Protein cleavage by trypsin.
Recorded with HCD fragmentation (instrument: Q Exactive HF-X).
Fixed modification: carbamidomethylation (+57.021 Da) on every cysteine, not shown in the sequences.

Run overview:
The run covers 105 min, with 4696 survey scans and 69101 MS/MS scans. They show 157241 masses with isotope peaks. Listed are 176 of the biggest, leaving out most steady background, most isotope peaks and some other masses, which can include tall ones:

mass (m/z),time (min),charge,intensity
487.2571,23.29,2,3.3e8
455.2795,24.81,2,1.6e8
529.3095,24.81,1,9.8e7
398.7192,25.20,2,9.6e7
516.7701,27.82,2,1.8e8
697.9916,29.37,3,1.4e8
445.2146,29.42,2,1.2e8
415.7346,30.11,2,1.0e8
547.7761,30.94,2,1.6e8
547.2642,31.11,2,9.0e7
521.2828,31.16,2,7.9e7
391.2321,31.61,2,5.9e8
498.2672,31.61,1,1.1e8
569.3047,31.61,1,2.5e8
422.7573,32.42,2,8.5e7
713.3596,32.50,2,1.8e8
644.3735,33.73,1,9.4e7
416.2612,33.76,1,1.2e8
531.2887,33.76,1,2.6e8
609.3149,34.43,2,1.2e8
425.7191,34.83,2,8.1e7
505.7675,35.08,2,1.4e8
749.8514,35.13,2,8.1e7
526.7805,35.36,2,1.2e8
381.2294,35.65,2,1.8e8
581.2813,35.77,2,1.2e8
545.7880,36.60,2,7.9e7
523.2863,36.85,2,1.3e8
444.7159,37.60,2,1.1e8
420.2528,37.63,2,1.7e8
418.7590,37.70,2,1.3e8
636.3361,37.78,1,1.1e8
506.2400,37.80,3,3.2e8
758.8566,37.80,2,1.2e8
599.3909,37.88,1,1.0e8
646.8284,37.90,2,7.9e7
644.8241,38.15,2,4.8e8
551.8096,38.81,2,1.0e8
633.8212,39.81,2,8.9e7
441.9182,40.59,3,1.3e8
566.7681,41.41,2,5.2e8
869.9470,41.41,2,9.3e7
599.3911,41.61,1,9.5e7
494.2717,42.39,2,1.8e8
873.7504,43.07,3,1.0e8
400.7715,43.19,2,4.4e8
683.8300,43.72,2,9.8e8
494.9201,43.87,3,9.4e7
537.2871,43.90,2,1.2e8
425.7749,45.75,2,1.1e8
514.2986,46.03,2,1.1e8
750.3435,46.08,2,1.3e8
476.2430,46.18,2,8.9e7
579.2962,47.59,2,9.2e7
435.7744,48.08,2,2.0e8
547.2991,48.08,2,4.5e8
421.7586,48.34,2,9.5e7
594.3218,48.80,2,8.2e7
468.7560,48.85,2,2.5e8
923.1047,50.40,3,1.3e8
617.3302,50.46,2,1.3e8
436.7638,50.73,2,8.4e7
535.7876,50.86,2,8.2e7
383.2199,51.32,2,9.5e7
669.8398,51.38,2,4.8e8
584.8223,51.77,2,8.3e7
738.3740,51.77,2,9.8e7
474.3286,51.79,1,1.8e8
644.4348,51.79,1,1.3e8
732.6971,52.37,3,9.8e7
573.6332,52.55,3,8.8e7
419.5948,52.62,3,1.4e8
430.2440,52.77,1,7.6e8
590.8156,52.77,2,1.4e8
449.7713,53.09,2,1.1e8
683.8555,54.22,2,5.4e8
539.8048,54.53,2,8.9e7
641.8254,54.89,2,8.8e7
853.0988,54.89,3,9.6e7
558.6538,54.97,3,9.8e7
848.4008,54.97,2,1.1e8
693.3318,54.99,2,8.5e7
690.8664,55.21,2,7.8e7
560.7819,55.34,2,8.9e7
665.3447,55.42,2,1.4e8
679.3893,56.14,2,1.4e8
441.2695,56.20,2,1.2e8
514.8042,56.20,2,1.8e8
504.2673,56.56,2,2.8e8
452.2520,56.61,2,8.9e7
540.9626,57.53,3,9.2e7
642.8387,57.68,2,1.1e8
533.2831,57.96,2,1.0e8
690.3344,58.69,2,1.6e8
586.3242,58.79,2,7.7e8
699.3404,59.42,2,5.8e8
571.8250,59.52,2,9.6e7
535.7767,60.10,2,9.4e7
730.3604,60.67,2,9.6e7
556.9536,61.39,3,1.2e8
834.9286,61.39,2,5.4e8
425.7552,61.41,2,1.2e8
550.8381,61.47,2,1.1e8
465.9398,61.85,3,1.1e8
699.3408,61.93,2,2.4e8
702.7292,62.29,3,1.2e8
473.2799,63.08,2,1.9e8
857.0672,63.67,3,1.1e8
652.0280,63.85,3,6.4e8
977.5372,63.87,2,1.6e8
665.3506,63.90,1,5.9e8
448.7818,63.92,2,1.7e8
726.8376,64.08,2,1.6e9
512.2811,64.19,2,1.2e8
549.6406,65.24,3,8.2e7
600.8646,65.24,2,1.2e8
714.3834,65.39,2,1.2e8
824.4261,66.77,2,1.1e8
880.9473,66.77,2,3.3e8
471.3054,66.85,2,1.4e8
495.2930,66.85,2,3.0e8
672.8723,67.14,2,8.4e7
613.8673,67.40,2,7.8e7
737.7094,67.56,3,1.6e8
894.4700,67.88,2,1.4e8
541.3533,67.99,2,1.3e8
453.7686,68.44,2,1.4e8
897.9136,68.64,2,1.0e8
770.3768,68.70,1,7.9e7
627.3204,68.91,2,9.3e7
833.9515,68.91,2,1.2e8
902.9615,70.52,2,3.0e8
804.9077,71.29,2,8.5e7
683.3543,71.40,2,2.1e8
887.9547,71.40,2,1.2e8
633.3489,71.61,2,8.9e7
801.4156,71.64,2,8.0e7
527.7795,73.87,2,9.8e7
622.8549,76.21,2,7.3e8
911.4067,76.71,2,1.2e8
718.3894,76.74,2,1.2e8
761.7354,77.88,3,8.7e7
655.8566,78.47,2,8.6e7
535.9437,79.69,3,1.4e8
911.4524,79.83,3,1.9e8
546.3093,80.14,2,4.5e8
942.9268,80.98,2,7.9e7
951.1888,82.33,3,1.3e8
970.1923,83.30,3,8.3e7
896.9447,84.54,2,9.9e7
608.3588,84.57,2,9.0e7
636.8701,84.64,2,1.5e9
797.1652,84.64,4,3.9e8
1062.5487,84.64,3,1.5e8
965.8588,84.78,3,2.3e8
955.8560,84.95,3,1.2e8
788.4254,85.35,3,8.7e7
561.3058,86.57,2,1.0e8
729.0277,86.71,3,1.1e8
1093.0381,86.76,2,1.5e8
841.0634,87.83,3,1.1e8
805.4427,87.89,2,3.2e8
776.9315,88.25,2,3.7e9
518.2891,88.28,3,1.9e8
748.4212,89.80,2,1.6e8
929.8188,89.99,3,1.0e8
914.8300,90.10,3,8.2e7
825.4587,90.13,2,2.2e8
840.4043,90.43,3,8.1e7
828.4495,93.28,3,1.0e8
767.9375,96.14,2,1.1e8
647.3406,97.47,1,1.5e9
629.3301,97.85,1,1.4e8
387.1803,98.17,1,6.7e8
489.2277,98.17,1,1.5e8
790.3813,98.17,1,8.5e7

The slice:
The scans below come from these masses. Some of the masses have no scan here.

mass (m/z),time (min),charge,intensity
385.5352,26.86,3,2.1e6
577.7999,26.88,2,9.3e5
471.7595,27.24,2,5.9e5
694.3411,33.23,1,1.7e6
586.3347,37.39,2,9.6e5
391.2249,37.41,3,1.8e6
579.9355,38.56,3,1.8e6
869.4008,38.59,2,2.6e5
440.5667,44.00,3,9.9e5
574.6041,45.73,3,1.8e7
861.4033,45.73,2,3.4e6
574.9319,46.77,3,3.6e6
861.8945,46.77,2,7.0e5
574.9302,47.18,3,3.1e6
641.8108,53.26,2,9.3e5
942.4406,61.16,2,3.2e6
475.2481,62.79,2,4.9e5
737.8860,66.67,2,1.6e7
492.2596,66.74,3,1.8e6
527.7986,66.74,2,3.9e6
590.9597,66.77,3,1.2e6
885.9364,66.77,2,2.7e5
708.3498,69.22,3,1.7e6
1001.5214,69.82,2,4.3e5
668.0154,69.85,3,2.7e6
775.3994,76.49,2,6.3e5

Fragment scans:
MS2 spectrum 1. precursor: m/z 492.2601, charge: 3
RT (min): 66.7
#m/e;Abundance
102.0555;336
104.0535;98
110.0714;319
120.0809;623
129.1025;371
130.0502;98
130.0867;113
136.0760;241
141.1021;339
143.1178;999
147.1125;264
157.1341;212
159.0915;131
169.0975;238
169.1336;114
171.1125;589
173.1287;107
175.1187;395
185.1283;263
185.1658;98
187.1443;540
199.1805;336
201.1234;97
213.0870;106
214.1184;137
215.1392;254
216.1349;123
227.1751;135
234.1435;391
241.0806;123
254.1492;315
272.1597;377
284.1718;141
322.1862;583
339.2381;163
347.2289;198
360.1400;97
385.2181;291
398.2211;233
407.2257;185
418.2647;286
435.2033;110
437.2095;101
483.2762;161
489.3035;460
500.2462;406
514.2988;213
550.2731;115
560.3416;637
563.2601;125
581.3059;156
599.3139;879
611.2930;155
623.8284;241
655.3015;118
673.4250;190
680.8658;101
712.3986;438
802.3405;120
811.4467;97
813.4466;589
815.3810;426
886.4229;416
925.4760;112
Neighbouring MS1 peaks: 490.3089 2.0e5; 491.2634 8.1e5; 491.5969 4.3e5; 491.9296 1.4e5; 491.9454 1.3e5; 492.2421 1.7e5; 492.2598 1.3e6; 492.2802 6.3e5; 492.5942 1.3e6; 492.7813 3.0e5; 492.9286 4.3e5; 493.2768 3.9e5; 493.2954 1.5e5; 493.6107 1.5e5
Possible peptides:
1. LAETEEELAAALSK | very high
What each peak is:
147.1125: y1
234.1435: y2
347.2289: y3
418.2647: y4
489.3035: y5
560.3416: y6
673.4250: y7
581.3059: y11^2+
185.1283: b2
802.3405: b7
129.1025: y1-H2O
130.0867: y1-NH3
216.1349: y2-H2O
201.1234: y4-NH3^2+
272.1597: y6-NH3^2+
655.3015: b6-H2O
157.1341: a2
214.1184: int(AAA)
360.1400: int(ETE)
102.0555: imm(E)

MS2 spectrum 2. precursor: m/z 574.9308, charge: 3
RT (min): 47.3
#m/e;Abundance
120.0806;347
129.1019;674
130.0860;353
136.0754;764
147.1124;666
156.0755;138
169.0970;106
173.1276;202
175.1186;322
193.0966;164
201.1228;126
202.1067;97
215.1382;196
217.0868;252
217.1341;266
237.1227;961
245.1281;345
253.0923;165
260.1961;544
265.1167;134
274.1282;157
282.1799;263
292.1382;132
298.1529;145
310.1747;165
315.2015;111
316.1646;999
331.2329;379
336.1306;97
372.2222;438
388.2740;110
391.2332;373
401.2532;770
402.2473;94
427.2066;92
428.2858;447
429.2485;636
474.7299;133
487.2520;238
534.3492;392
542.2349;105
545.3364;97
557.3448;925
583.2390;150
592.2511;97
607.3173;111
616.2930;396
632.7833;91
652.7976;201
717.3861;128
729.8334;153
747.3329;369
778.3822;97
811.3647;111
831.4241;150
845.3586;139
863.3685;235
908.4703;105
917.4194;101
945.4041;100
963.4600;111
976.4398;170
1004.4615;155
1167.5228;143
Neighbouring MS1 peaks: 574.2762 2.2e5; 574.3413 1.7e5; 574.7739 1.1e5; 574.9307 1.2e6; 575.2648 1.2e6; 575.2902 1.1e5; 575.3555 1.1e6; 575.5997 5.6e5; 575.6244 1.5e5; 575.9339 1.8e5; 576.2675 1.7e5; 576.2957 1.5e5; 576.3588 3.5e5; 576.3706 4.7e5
Possible peptides:
1. TYGPHYSGIMEN[Deamidated]GPAK | very high
What each peak is:
147.1124: y1
315.2015: y3
372.2222: y4
487.2520: y5
616.2930: y6
747.3329: y7
1004.4615: y10
1167.5228: y11
652.7976: y12^2+
729.8334: y14^2+
811.3647: y15^2+
265.1167: b2
863.3685: b8
976.4398: b9
129.1019: y1-H2O
130.0860: y1-NH3
201.1228: y2-NH3
845.3586: b8-H2O
237.1227: a2
292.1382: int(GPH)
542.2349: int(PHYSG)
136.0754: imm(Y)

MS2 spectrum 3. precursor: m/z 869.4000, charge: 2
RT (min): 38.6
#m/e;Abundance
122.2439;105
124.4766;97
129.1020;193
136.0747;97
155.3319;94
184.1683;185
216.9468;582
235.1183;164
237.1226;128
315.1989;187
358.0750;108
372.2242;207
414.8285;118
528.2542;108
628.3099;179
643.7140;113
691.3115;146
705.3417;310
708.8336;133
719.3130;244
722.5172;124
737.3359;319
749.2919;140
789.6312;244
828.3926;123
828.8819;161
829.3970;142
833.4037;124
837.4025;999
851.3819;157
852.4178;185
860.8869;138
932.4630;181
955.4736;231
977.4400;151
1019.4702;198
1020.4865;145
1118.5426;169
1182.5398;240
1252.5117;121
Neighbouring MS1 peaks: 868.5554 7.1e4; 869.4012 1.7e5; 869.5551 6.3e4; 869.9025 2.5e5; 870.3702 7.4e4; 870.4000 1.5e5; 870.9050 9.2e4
Against scan 2, the neutral mass is about 15.01 Da heavier. Shared peaks include scan 2's y3 and y4. Shifted by that mass, divided by the ion's charge: that scan's y10 to 1019.4702, y11 to 1182.5398, y14^2+ to 737.3359.
Possible peptides:
1. TYGPHYSGIM[Oxidation]ENGPAK | very high
What each peak is:
315.1989: y3
372.2242: y4
932.4630: y9
1019.4702: y10
1182.5398: y11
708.8336: y13^2+
737.3359: y14^2+
719.3130: b6
1252.5117: b11
129.1020: y1-H2O
955.4736: y10-CH4SO
1118.5426: y11-CH4SO
705.3417: y14-CH4SO^2+
237.1226: a2
691.3115: a6
860.8869: precursor-NH3^2+
136.0747: imm(Y)

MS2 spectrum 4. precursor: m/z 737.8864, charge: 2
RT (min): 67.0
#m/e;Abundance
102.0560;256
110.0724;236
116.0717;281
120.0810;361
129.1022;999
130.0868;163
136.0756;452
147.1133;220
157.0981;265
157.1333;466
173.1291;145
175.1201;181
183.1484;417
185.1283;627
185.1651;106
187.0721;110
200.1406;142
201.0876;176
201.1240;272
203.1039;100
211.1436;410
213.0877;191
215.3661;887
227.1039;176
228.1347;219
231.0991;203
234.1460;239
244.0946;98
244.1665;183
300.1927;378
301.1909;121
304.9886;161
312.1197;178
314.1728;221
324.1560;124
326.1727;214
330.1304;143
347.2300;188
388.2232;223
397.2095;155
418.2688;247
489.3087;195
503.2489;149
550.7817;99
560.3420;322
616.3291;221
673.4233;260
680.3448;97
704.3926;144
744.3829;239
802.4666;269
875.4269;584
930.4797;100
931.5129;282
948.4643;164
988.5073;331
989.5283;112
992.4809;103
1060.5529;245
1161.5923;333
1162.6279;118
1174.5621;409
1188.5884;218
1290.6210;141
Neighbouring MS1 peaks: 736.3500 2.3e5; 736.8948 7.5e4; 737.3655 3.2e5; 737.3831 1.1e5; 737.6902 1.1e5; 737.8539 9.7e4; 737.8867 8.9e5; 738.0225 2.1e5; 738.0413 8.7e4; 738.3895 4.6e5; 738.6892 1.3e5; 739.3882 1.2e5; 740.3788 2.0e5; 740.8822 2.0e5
Same neutral mass as scan 1, in a different charge state and at about the same time. Recurring here: that scan's b2, y1, y2, y3, y4, y5, y6 and y7.
Possible peptides:
1. LAETEEELAAALSK | very high
What each peak is:
147.1133: y1
234.1460: y2
347.2300: y3
418.2688: y4
489.3087: y5
560.3420: y6
673.4233: y7
802.4666: y8
931.5129: y9
1060.5529: y10
1161.5923: y11
185.1283: b2
314.1728: b3
129.1022: y1-H2O
130.0868: y1-NH3
397.2095: b4-H2O
157.1333: a2
102.0560: imm(E)

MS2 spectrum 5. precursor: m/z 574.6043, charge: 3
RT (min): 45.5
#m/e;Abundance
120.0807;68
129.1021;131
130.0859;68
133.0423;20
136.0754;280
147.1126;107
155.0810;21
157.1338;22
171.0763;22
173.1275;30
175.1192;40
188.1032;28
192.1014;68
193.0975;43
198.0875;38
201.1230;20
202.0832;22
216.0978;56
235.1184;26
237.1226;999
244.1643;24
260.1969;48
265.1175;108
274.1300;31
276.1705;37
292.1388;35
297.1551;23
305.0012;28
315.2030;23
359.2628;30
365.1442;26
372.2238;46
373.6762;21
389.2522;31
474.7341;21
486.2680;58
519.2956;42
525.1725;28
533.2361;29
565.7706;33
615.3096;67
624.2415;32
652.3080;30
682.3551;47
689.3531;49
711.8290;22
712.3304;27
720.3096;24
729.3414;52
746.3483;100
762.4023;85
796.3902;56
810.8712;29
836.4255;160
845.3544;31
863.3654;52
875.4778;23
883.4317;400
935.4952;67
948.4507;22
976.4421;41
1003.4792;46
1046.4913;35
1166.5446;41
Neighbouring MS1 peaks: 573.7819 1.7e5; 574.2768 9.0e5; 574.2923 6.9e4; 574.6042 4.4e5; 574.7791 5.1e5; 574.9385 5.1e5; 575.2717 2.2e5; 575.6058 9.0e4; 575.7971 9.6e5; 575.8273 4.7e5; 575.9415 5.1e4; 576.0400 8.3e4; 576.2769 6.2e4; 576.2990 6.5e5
Against scan 2, the neutral mass is about 0.98 Da lighter. Recurring here: scan 2's b2, b8, b9, y1, y3 and y4. Shifted by that mass: scan 2's y5 to 486.2680, y6 to 615.3096, y7 to 746.3483, y10 to 1003.4792, y11 to 1166.5446.
Possible peptides:
1. TYGPHYSGIMENGPAK | very high
What each peak is:
147.1126: y1
315.2030: y3
372.2238: y4
486.2680: y5
615.3096: y6
746.3483: y7
373.6762: y7^2+
1003.4792: y10
1166.5446: y11
652.3080: y12^2+
729.3414: y14^2+
810.8712: y15^2+
265.1175: b2
863.3654: b8
976.4421: b9
129.1021: y1-H2O
130.0859: y1-NH3
201.1230: y2-NH3
845.3544: b8-H2O
237.1226: a2
948.4507: a9
155.0810: int(GP)
235.1184: int(PH)
292.1388: int(GPH)
136.0754: imm(Y)

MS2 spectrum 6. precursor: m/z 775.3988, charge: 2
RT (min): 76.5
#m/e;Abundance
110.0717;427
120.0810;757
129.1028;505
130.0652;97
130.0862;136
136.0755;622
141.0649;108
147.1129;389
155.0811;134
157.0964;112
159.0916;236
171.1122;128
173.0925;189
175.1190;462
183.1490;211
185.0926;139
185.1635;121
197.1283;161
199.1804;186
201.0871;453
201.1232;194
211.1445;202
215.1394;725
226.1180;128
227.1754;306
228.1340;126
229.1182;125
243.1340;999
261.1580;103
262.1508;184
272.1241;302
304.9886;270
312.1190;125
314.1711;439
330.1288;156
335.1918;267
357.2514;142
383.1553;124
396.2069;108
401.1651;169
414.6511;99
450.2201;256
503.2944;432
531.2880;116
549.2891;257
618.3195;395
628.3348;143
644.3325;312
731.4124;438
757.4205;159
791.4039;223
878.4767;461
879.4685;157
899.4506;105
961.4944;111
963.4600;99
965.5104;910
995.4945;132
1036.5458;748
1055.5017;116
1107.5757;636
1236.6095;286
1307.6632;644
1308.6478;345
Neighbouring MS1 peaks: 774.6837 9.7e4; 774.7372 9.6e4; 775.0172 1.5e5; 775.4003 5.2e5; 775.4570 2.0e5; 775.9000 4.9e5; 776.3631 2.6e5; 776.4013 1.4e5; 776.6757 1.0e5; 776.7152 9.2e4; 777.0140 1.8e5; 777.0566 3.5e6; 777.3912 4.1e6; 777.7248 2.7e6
Possible peptides:
1. IEAEAASFLDQISR | very high
What each peak is:
175.1190: y1
262.1508: y2
503.2944: y4
618.3195: y5
731.4124: y6
878.4767: y7
965.5104: y8
1036.5458: y9
1107.5757: y10
1236.6095: y11
1307.6632: y12
243.1340: b2
314.1711: b3
215.1394: a2
173.0925: int(EA-CO)
201.0871: int(EA)
201.1232: int(IS)
229.1182: int(LD)
261.1580: int(FL)
272.1241: int(AEA)
312.1190: int(EAE-H2O)
330.1288: int(EAE)
401.1651: int(EAEA)
120.0810: imm(F)

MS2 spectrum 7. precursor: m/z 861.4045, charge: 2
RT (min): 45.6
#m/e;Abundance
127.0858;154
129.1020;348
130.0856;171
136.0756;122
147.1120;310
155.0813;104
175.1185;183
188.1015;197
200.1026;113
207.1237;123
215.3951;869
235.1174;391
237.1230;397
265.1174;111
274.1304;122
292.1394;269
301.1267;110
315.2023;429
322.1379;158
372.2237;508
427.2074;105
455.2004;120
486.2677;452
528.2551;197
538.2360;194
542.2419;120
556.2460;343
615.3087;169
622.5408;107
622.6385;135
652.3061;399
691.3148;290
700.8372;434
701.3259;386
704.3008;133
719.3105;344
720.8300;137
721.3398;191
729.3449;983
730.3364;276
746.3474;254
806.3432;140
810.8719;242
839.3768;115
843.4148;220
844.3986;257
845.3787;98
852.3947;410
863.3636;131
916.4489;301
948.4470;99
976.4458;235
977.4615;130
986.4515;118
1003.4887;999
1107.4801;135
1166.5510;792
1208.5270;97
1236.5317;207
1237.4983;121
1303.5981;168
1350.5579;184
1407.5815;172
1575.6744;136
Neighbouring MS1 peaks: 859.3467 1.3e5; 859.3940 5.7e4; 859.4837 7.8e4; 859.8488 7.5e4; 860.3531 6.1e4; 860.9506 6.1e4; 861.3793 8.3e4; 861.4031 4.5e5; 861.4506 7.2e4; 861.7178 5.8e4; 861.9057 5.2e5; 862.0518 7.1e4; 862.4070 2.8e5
Same neutral mass as scan 5, in a different charge state and at about the same time. Shared peaks include that scan's y5, y6, y7, y10, y11, y12^2+, y14^2+ and y15^2+.
Possible peptides:
1. TYGPHYSGIMENGPAK | very high
What each peak is:
147.1120: y1
315.2023: y3
372.2237: y4
486.2677: y5
615.3087: y6
746.3474: y7
916.4489: y9
1003.4887: y10
1166.5510: y11
1303.5981: y12
652.3061: y12^2+
700.8372: y13^2+
729.3449: y14^2+
810.8719: y15^2+
265.1174: b2
322.1379: b3
556.2460: b5
719.3105: b6
806.3432: b7
863.3636: b8
976.4458: b9
1107.4801: b10
1236.5317: b11
1350.5579: b12
1407.5815: b13
704.3008: b13^2+
1575.6744: b15
129.1020: y1-H2O
130.0856: y1-NH3
986.4515: y10-NH3
720.8300: y14-NH3^2+
538.2360: b5-H2O
237.1230: a2
528.2551: a5
691.3148: a6
948.4470: a9
1208.5270: a11
852.3947: precursor-H2O^2+
127.0858: int(GP-CO)
155.0813: int(GP)
207.1237: int(PH-CO)
235.1174: int(PH)
292.1394: int(GPH)
301.1267: int(HY)
455.2004: int(YGPH)
136.0756: imm(Y)

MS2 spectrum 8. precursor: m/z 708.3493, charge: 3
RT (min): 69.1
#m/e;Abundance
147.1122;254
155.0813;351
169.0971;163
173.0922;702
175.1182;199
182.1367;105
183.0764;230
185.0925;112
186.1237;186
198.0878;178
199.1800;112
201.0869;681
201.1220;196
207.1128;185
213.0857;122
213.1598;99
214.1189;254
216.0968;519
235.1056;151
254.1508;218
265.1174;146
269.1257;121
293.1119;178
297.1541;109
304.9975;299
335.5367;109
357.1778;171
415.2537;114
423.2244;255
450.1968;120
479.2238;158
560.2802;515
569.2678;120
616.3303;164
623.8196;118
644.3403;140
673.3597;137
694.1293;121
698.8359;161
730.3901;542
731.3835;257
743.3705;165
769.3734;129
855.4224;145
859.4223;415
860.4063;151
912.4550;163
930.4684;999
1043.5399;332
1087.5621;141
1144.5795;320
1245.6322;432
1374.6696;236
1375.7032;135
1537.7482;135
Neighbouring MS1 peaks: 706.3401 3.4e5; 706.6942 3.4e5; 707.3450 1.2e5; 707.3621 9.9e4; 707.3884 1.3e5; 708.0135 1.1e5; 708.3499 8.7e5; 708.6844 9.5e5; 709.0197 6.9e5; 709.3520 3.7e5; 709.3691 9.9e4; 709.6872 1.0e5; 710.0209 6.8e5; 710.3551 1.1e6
Possible peptides:
1. EAVNTAYETTLAEGIHFEK | very high
What each peak is:
147.1122: y1
423.2244: y3
560.2802: y4
673.3597: y5
730.3901: y6
859.4223: y7
930.4684: y8
1043.5399: y9
1144.5795: y10
1245.6322: y11
1374.6696: y12
1537.7482: y13
769.3734: y13^2+
855.4224: y15^2+
912.4550: y16^2+
201.0869: b2
357.1778: y6-NH3^2+
183.0764: b2-H2O
569.2678: b6-NH3
173.0922: a2
186.1237: int(VN-CO)
198.0878: int(NT-H2O)
207.1128: int(AY-CO)
214.1189: int(VN)
216.0968: int(NT)
235.1056: int(AY)
265.1174: int(YE-CO)
293.1119: int(YE)
450.1968: int(NTAY)

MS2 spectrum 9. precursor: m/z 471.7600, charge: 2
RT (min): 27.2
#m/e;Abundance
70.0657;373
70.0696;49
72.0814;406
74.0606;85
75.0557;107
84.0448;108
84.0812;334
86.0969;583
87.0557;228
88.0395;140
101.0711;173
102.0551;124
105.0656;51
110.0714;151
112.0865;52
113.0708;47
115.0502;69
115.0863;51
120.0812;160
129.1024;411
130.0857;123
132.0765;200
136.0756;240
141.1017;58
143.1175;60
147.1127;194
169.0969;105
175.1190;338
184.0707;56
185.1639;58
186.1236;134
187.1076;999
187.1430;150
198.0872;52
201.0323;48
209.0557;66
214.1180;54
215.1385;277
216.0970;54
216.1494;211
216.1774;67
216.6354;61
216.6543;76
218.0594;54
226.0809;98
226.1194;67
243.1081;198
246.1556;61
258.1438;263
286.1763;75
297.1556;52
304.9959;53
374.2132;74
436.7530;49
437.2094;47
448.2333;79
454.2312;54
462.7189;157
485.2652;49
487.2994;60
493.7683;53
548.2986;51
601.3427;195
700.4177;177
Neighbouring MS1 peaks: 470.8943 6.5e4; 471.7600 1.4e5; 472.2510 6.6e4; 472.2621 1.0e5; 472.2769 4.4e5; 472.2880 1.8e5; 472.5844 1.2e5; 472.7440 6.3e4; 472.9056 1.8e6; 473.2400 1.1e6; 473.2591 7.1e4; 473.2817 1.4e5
Possible peptides:
1. NQVNIQAR | very high
What each peak is:
175.1190: y1
246.1556: y2
374.2132: y3
487.2994: y4
601.3427: y5
700.4177: y6
243.1081: b2
226.0809: b2-NH3
87.0557: a1
72.0814: imm(V)
84.0448: imm(Q-NH3)
86.0969: imm(L/I)
101.0711: imm(Q)
112.0865: imm(R-NH3)

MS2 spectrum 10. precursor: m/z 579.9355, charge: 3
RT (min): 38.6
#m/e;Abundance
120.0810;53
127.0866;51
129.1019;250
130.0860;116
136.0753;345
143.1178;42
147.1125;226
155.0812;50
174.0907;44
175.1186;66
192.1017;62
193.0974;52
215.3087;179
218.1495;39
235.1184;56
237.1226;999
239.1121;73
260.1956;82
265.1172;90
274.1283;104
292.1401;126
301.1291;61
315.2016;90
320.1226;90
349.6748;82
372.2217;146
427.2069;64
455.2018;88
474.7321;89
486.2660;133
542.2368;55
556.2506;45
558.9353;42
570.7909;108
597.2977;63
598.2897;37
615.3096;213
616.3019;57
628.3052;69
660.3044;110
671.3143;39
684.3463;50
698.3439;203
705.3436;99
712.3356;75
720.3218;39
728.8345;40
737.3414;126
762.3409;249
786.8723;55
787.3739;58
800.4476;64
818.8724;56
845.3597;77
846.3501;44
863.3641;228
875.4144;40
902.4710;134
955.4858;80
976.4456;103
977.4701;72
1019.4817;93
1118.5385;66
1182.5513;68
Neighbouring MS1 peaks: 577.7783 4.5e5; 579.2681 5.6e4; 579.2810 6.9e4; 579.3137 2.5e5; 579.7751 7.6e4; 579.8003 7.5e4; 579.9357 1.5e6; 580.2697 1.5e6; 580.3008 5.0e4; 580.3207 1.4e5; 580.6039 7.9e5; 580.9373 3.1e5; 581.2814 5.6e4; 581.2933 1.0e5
Same neutral mass as scan 3, at another charge and at about the same time. Shared peaks include scan 3's y3, y4, y10, y11 and y14^2+.
Possible peptides:
1. TYGPHYSGIM[Oxidation]ENGPAK | very high
What each peak is:
147.1125: y1
218.1495: y2
315.2016: y3
372.2217: y4
486.2660: y5
615.3096: y6
762.3409: y7
1019.4817: y10
1182.5513: y11
660.3044: y12^2+
737.3414: y14^2+
818.8724: y15^2+
265.1172: b2
556.2506: b5
863.3641: b8
976.4456: b9
129.1019: y1-H2O
130.0860: y1-NH3
597.2977: y6-H2O
698.3439: y7-CH4SO
955.4858: y10-CH4SO
1118.5385: y11-CH4SO
628.3052: y12-CH4SO^2+
705.3436: y14-CH4SO^2+
728.8345: y14-NH3^2+
786.8723: y15-CH4SO^2+
845.3597: b8-H2O
237.1226: a2
127.0866: int(GP-CO)
155.0812: int(GP)
235.1184: int(PH)
292.1401: int(GPH)
301.1291: int(HY)
455.2018: int(YGPH)
542.2368: int(PHYSG)
136.0753: imm(Y)
787.3739: y15-CH4SO^2+ isotope

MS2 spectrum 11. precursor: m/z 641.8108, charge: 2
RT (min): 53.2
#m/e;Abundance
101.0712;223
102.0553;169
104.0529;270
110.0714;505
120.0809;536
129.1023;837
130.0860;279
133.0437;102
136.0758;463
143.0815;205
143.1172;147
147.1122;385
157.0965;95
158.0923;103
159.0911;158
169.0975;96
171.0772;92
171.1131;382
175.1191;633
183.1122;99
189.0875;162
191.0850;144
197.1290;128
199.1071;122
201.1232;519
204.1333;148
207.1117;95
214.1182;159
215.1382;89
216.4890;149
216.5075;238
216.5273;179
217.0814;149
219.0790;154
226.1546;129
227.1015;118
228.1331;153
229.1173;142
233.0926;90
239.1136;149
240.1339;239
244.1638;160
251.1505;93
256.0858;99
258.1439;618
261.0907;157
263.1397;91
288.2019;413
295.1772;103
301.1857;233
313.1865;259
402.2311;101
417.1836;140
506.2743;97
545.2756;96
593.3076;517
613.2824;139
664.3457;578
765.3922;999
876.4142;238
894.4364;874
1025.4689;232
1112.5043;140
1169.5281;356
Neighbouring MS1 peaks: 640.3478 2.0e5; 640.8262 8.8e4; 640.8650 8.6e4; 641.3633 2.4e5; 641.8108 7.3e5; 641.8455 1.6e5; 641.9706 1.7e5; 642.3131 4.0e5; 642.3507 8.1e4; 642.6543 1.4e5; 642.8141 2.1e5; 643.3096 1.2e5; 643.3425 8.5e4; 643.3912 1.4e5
Possible peptides:
1. LGSMETASSMIR | very high
What each peak is:
175.1191: y1
288.2019: y2
506.2743: y4
593.3076: y5
664.3457: y6
765.3922: y7
894.4364: y8
1025.4689: y9
1112.5043: y10
1169.5281: y11
171.1131: b2
258.1439: b3
158.0923: y1-NH3
876.4142: y8-H2O
240.1339: b3-H2O
143.1172: a2
191.0850: int(SM-CO)
219.0790: int(SM)
261.0907: int(ME)
102.0553: imm(E)
104.0529: imm(M)

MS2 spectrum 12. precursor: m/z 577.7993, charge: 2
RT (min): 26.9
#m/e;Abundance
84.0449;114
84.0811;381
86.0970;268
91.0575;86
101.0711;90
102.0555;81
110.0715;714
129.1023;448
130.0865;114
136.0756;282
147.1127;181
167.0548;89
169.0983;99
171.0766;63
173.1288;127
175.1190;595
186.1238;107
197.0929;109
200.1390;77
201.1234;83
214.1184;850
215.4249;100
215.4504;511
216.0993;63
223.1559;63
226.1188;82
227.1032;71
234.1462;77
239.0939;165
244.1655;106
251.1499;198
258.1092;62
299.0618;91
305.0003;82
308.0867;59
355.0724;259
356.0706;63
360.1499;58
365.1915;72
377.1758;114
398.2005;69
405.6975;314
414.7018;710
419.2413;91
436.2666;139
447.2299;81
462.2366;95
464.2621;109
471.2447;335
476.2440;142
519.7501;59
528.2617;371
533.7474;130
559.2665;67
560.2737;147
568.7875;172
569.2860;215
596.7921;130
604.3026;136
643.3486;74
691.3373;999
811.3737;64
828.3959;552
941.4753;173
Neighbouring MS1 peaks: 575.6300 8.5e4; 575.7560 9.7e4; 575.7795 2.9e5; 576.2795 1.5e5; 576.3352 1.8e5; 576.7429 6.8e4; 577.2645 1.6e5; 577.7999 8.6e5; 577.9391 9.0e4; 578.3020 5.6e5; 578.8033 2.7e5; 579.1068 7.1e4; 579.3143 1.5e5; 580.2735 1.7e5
Possible peptides:
1. VNLHSQVSDR | very high
What each peak is:
175.1190: y1
377.1758: y3
476.2440: y4
604.3026: y5
691.3373: y6
828.3959: y7
414.7018: y7^2+
941.4753: y8
471.2447: y8^2+
528.2617: y9^2+
214.1184: b2
464.2621: b4
360.1499: y3-NH3
811.3737: y7-NH3
405.6975: y7-H2O^2+
462.2366: y8-H2O^2+
519.7501: y9-NH3^2+
197.0929: b2-NH3
447.2299: b4-NH3
186.1238: a2
436.2666: a4
568.7875: precursor-H2O^2+
569.2860: precursor-NH3^2+
216.0993: int(SQ)
223.1559: int(LH-CO)
251.1499: int(LH)
365.1915: int(NLH)
84.0449: imm(Q-NH3)
86.0970: imm(L/I)
101.0711: imm(Q)
110.0715: imm(H)

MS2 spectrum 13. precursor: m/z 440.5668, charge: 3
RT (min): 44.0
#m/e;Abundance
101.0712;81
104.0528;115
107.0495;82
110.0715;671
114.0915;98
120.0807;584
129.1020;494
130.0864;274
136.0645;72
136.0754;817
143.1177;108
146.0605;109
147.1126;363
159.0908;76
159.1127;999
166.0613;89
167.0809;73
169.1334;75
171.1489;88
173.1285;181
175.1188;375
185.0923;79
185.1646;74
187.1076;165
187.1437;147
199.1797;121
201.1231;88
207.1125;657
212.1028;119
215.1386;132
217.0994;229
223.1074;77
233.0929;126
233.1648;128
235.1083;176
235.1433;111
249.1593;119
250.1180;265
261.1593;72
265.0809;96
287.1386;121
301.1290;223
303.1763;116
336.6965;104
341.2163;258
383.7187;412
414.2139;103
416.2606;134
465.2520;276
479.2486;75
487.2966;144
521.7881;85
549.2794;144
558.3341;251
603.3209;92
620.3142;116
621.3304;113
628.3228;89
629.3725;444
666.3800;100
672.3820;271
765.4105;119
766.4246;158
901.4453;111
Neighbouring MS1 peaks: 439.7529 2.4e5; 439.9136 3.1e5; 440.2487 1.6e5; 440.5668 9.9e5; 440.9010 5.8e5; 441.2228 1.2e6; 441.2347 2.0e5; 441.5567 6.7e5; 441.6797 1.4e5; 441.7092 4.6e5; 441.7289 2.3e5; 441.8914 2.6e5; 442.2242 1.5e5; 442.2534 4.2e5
Possible peptides:
1. NYLYHAAALQR | very high
What each peak is:
175.1188: y1
303.1763: y2
416.2606: y3
487.2966: y4
558.3341: y5
629.3725: y6
766.4246: y7
383.7187: y7^2+
465.2520: y8^2+
521.7881: y9^2+
603.3209: y10^2+
250.1180: a2
414.2139: int(LYH)
101.0712: imm(Q)
110.0715: imm(H)
136.0754: imm(Y)

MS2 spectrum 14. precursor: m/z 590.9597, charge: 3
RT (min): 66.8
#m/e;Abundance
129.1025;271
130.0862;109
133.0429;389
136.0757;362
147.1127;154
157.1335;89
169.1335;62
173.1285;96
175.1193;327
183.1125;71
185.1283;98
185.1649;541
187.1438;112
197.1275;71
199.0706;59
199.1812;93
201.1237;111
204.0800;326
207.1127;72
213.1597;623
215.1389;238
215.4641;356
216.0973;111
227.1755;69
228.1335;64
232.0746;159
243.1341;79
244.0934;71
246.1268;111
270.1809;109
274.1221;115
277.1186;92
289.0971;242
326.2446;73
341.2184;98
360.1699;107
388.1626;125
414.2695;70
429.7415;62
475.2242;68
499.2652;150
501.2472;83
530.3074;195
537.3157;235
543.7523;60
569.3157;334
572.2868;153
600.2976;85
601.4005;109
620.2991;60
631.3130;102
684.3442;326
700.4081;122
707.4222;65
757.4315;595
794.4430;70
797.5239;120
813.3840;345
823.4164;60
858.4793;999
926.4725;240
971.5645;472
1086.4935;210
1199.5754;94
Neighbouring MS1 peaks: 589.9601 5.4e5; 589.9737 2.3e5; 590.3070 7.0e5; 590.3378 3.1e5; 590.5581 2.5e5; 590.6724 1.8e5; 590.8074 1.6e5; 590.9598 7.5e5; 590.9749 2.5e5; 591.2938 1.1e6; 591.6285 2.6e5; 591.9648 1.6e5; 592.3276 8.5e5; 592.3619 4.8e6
Possible peptides:
1. CAGVIALCLEDGSLHR | very high
What each peak is:
175.1193: y1
569.3157: y5
684.3442: y6
813.3840: y7
926.4725: y8
1086.4935: y9
543.7523: y9^2+
1199.5754: y10
600.2976: y10^2+
232.0746: b2
289.0971: b3
388.1626: b4
501.2472: b5
572.2868: b6
133.0429: a1
204.0800: a2
360.1699: a4
228.1335: int(AGV)
270.1809: int(GVI)
341.2184: int(AGVI)

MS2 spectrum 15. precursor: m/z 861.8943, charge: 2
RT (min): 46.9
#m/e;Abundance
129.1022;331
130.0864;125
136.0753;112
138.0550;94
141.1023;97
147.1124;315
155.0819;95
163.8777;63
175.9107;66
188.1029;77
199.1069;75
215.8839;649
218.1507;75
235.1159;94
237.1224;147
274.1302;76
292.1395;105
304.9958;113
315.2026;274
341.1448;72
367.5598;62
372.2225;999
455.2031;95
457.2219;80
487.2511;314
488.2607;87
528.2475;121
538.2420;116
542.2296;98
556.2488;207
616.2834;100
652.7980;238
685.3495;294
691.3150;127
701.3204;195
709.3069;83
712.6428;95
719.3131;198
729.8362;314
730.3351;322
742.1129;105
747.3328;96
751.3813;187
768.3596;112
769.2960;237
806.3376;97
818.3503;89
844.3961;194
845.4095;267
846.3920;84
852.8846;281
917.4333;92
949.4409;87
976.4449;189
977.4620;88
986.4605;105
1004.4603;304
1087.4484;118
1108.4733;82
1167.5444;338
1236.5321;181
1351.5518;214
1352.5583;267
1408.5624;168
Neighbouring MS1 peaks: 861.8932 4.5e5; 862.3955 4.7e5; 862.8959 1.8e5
The same neutral mass as scan 2, at another charge and at about the same time. Shared peaks include scan 2's y4, y5, y6, y7, y10, y11, y12^2+ and y14^2+.
Possible peptides:
1. TYGPHYSGIMEN[Deamidated]GPAK | very high
What each peak is:
147.1124: y1
218.1507: y2
315.2026: y3
372.2225: y4
487.2511: y5
616.2834: y6
747.3328: y7
917.4333: y9
1004.4603: y10
1167.5444: y11
652.7980: y12^2+
701.3204: y13^2+
729.8362: y14^2+
556.2488: b5
719.3131: b6
806.3376: b7
976.4449: b9
1236.5321: b11
1351.5518: b12
1408.5624: b13
129.1022: y1-H2O
130.0864: y1-NH3
986.4605: y10-H2O
538.2420: b5-H2O
237.1224: a2
691.3150: a6
852.8846: precursor-H2O^2+
155.0819: int(GP)
235.1159: int(PH)
292.1395: int(GPH)
341.1448: int(N[Deamidated]GPA)
455.2031: int(YGPH)
542.2296: int(PHYSG)
136.0753: imm(Y)
730.3351: y14^2+ isotope
1352.5583: b12 isotope

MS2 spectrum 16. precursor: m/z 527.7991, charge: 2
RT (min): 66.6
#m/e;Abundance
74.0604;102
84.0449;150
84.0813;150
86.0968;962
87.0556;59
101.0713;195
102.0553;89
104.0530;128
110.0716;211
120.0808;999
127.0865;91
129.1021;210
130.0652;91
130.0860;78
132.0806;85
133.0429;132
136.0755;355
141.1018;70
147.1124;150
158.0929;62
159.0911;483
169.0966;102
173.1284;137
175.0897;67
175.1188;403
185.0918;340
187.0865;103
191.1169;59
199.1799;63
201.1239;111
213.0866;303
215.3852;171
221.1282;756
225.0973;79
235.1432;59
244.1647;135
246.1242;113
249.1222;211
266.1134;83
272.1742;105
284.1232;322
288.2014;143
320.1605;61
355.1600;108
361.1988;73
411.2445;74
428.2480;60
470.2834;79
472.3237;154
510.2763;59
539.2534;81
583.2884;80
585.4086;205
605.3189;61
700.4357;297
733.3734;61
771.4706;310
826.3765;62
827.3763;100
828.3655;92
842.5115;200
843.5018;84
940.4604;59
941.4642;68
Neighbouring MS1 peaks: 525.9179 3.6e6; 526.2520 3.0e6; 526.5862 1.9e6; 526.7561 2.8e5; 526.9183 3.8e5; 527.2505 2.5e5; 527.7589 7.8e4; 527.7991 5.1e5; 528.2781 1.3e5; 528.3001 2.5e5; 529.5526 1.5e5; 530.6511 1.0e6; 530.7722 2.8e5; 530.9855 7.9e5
Possible peptides:
1. DPAADIALLR | very high
What each peak is:
175.1188: y1
288.2014: y2
472.3237: y4
585.4086: y5
700.4357: y6
771.4706: y7
842.5115: y8
470.2834: y9^2+
213.0866: b2
284.1232: b3
355.1600: b4
158.0929: y1-NH3
266.1134: b3-H2O
185.0918: a2
86.0968: imm(L/I)

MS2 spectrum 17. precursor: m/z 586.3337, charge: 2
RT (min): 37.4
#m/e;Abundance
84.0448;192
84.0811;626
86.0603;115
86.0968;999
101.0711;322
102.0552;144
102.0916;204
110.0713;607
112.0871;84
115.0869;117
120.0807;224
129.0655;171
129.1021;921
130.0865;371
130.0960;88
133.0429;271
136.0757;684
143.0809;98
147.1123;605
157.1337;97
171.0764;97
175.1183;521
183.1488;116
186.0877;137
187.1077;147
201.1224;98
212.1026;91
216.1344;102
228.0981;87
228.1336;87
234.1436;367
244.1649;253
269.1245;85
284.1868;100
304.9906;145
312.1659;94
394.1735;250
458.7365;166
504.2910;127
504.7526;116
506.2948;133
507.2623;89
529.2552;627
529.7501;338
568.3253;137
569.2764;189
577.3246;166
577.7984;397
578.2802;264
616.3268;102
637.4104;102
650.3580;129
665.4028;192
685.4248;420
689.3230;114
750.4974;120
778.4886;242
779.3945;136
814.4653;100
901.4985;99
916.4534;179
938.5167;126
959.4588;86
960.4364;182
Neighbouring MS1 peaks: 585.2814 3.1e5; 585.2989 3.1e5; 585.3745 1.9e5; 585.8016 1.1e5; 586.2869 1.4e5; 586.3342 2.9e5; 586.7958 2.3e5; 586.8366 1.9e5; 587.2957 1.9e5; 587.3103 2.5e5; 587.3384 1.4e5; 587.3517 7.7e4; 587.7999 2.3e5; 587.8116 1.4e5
Possible peptides:
1. QGRPIILCSK | very high
What each peak is:
147.1123: y1
234.1436: y2
394.1735: y3
507.2623: y4
186.0877: b2
665.4028: b6
778.4886: b7
938.5167: b8
129.1021: y1-H2O
130.0865: y1-NH3
216.1344: y2-H2O
101.0711: a1
637.4104: a6
750.4974: a7
577.3246: precursor-H2O^2+
84.0448: imm(Q-NH3)
84.0811: imm(K-NH3)
86.0968: imm(L/I)
112.0871: imm(R-NH3)
133.0429: imm(C(cam))

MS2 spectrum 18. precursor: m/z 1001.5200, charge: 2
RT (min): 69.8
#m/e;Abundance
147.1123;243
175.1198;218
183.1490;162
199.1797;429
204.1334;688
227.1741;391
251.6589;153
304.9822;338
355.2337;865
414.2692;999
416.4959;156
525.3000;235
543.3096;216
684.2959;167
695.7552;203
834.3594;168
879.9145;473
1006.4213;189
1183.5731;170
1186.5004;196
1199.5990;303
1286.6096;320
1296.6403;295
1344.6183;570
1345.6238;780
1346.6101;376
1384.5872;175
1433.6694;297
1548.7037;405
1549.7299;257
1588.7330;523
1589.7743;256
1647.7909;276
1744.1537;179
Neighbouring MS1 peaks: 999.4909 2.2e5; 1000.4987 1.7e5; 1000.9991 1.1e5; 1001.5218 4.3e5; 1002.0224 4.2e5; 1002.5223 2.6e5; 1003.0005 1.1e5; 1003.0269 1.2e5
Possible peptides:
1. IIQVDFSGGHEIYEPIGK | very high
What each peak is:
147.1123: y1
204.1334: y2
414.2692: y4
543.3096: y5
1199.5990: y11
1647.7909: y15
227.1741: b2
355.2337: b3
1183.5731: b11
1296.6403: b12
525.3000: y5-H2O
879.9145: y16-NH3^2+
199.1797: a2

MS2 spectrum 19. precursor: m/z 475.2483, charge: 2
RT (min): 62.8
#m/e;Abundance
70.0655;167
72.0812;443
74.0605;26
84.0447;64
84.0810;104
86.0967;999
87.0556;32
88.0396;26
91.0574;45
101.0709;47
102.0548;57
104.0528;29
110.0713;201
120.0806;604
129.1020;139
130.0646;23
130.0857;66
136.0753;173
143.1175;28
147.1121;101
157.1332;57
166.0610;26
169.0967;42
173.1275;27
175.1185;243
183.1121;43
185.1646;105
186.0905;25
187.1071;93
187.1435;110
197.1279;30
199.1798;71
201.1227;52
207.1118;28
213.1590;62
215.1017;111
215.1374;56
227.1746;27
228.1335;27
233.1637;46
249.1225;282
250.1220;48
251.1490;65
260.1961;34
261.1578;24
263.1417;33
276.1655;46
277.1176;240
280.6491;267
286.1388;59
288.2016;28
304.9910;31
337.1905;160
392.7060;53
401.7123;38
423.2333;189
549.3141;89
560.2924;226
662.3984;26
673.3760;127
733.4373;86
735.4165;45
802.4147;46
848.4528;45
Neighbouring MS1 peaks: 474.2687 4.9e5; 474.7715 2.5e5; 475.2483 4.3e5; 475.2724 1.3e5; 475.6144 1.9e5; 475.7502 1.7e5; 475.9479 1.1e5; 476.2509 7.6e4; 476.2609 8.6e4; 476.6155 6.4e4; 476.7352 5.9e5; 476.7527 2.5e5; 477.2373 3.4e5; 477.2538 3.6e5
Possible peptides:
1. FELHFTR | very high
What each peak is:
175.1185: y1
276.1655: y2
423.2333: y3
560.2924: y4
280.6491: y4^2+
673.3760: y5
337.1905: y5^2+
802.4147: y6
401.7123: y6^2+
277.1176: b2
392.7060: y6-H2O^2+
249.1225: a2
251.1490: int(LH)
74.0605: imm(T)
84.0447: imm(E-H2O)
86.0967: imm(L/I)
102.0548: imm(E)
110.0713: imm(H)
120.0806: imm(F)

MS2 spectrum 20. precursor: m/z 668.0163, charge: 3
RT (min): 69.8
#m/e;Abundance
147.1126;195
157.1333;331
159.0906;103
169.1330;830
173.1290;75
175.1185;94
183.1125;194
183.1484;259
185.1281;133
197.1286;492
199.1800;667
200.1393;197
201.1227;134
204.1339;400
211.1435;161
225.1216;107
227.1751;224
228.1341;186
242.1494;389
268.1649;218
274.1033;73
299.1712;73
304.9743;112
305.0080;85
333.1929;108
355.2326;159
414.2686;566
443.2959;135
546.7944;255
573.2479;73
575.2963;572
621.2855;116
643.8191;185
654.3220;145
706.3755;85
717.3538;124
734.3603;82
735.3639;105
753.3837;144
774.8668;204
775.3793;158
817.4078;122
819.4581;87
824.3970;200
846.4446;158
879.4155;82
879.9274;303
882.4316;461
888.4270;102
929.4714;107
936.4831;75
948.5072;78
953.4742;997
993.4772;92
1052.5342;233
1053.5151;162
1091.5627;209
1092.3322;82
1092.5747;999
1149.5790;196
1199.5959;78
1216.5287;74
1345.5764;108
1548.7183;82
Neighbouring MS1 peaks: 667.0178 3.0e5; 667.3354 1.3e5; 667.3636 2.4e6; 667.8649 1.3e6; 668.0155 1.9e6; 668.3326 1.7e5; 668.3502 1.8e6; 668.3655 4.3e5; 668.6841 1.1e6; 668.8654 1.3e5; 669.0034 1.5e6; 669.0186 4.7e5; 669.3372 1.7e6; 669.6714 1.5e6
The same neutral mass as scan 18, at another charge and at about the same time. The peaks in common include scan 18's b2, b3, y1, y2, y4 and y11.
Possible peptides:
1. IIQVDFSGGHEIYEPIGK | very high
What each peak is:
147.1126: y1
204.1339: y2
414.2686: y4
706.3755: y6
819.4581: y7
948.5072: y8
1199.5959: y11
643.8191: y12^2+
717.3538: y13^2+
1548.7183: y14
774.8668: y14^2+
824.3970: y15^2+
888.4270: y16^2+
227.1751: b2
355.2326: b3
879.4155: y16-H2O^2+
879.9274: y16-NH3^2+
199.1800: a2
268.1649: int(PIG)

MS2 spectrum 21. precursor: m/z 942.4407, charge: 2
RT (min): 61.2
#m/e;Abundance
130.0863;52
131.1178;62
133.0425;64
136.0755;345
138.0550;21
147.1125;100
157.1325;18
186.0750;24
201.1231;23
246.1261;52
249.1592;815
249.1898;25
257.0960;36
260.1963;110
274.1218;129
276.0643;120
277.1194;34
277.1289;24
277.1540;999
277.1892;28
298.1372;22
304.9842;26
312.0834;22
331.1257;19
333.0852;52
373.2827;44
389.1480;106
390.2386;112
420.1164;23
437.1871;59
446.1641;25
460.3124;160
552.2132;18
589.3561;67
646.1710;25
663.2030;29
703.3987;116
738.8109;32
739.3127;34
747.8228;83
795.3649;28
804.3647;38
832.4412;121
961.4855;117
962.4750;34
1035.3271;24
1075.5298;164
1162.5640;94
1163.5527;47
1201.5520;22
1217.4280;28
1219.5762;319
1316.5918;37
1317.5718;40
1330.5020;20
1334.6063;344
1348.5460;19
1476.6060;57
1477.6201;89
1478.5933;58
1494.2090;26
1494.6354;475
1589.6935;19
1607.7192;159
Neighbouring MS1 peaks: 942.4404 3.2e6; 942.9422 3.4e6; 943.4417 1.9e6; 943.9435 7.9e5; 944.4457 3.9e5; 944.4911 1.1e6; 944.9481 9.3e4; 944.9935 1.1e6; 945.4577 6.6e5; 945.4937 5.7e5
Possible peptides: none found

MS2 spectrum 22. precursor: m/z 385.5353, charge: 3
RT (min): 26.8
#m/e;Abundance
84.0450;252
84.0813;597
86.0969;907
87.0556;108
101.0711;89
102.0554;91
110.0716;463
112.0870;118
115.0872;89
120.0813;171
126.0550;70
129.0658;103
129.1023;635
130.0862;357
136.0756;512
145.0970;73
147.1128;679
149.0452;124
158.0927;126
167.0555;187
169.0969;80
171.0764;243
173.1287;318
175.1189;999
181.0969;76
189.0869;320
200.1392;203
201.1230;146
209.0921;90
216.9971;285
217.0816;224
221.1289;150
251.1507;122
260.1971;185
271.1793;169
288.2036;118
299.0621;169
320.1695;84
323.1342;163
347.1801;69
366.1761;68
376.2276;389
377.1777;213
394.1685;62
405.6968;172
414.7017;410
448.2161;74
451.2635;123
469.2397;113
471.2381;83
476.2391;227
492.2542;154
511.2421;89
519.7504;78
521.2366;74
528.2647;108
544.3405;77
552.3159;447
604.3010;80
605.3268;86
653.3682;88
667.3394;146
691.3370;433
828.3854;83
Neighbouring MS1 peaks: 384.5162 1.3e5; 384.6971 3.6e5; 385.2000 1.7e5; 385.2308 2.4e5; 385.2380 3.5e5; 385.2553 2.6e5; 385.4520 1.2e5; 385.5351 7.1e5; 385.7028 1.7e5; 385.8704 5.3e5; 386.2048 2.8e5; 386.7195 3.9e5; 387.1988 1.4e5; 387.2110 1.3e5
The same neutral mass as scan 12, at another charge and at about the same time. Shared peaks include scan 12's y1, y3, y5, y6, y7^2+, y8^2+ and y9^2+.
Possible peptides:
1. VNLHSQVSDR | very high
What each peak is:
175.1189: y1
377.1777: y3
604.3010: y5
691.3370: y6
414.7017: y7^2+
471.2381: y8^2+
528.2647: y9^2+
158.0927: y1-NH3
405.6968: y7-H2O^2+
519.7504: y9-NH3^2+
84.0450: imm(Q-NH3)
86.0969: imm(L/I)
87.0556: imm(N)
101.0711: imm(Q)
110.0716: imm(H)
112.0870: imm(R-NH3)

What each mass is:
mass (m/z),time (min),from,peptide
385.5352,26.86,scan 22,VNLHSQVSDR
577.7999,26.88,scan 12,VNLHSQVSDR
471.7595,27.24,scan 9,NQVNIQAR
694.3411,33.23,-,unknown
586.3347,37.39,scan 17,QGRPIILCSK
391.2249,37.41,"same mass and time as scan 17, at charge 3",QGRPIILCSK
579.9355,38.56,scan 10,TYGPHYSGIM[Oxidation]ENGPAK
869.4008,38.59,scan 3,TYGPHYSGIM[Oxidation]ENGPAK
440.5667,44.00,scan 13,NYLYHAAALQR
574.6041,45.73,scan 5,TYGPHYSGIMENGPAK
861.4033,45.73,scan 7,TYGPHYSGIMENGPAK
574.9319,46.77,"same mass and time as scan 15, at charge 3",TYGPHYSGIMEN[Deamidated]GPAK
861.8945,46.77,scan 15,TYGPHYSGIMEN[Deamidated]GPAK
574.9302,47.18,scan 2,TYGPHYSGIMEN[Deamidated]GPAK
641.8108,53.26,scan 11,LGSMETASSMIR
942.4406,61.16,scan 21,unknown
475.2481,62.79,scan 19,FELHFTR
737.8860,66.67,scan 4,LAETEEELAAALSK
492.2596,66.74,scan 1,LAETEEELAAALSK
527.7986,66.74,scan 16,DPAADIALLR
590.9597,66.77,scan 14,CAGVIALCLEDGSLHR
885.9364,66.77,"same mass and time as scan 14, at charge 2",CAGVIALCLEDGSLHR
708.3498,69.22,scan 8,EAVNTAYETTLAEGIHFEK
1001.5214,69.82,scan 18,IIQVDFSGGHEIYEPIGK
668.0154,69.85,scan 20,IIQVDFSGGHEIYEPIGK
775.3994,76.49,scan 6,IEAEAASFLDQISR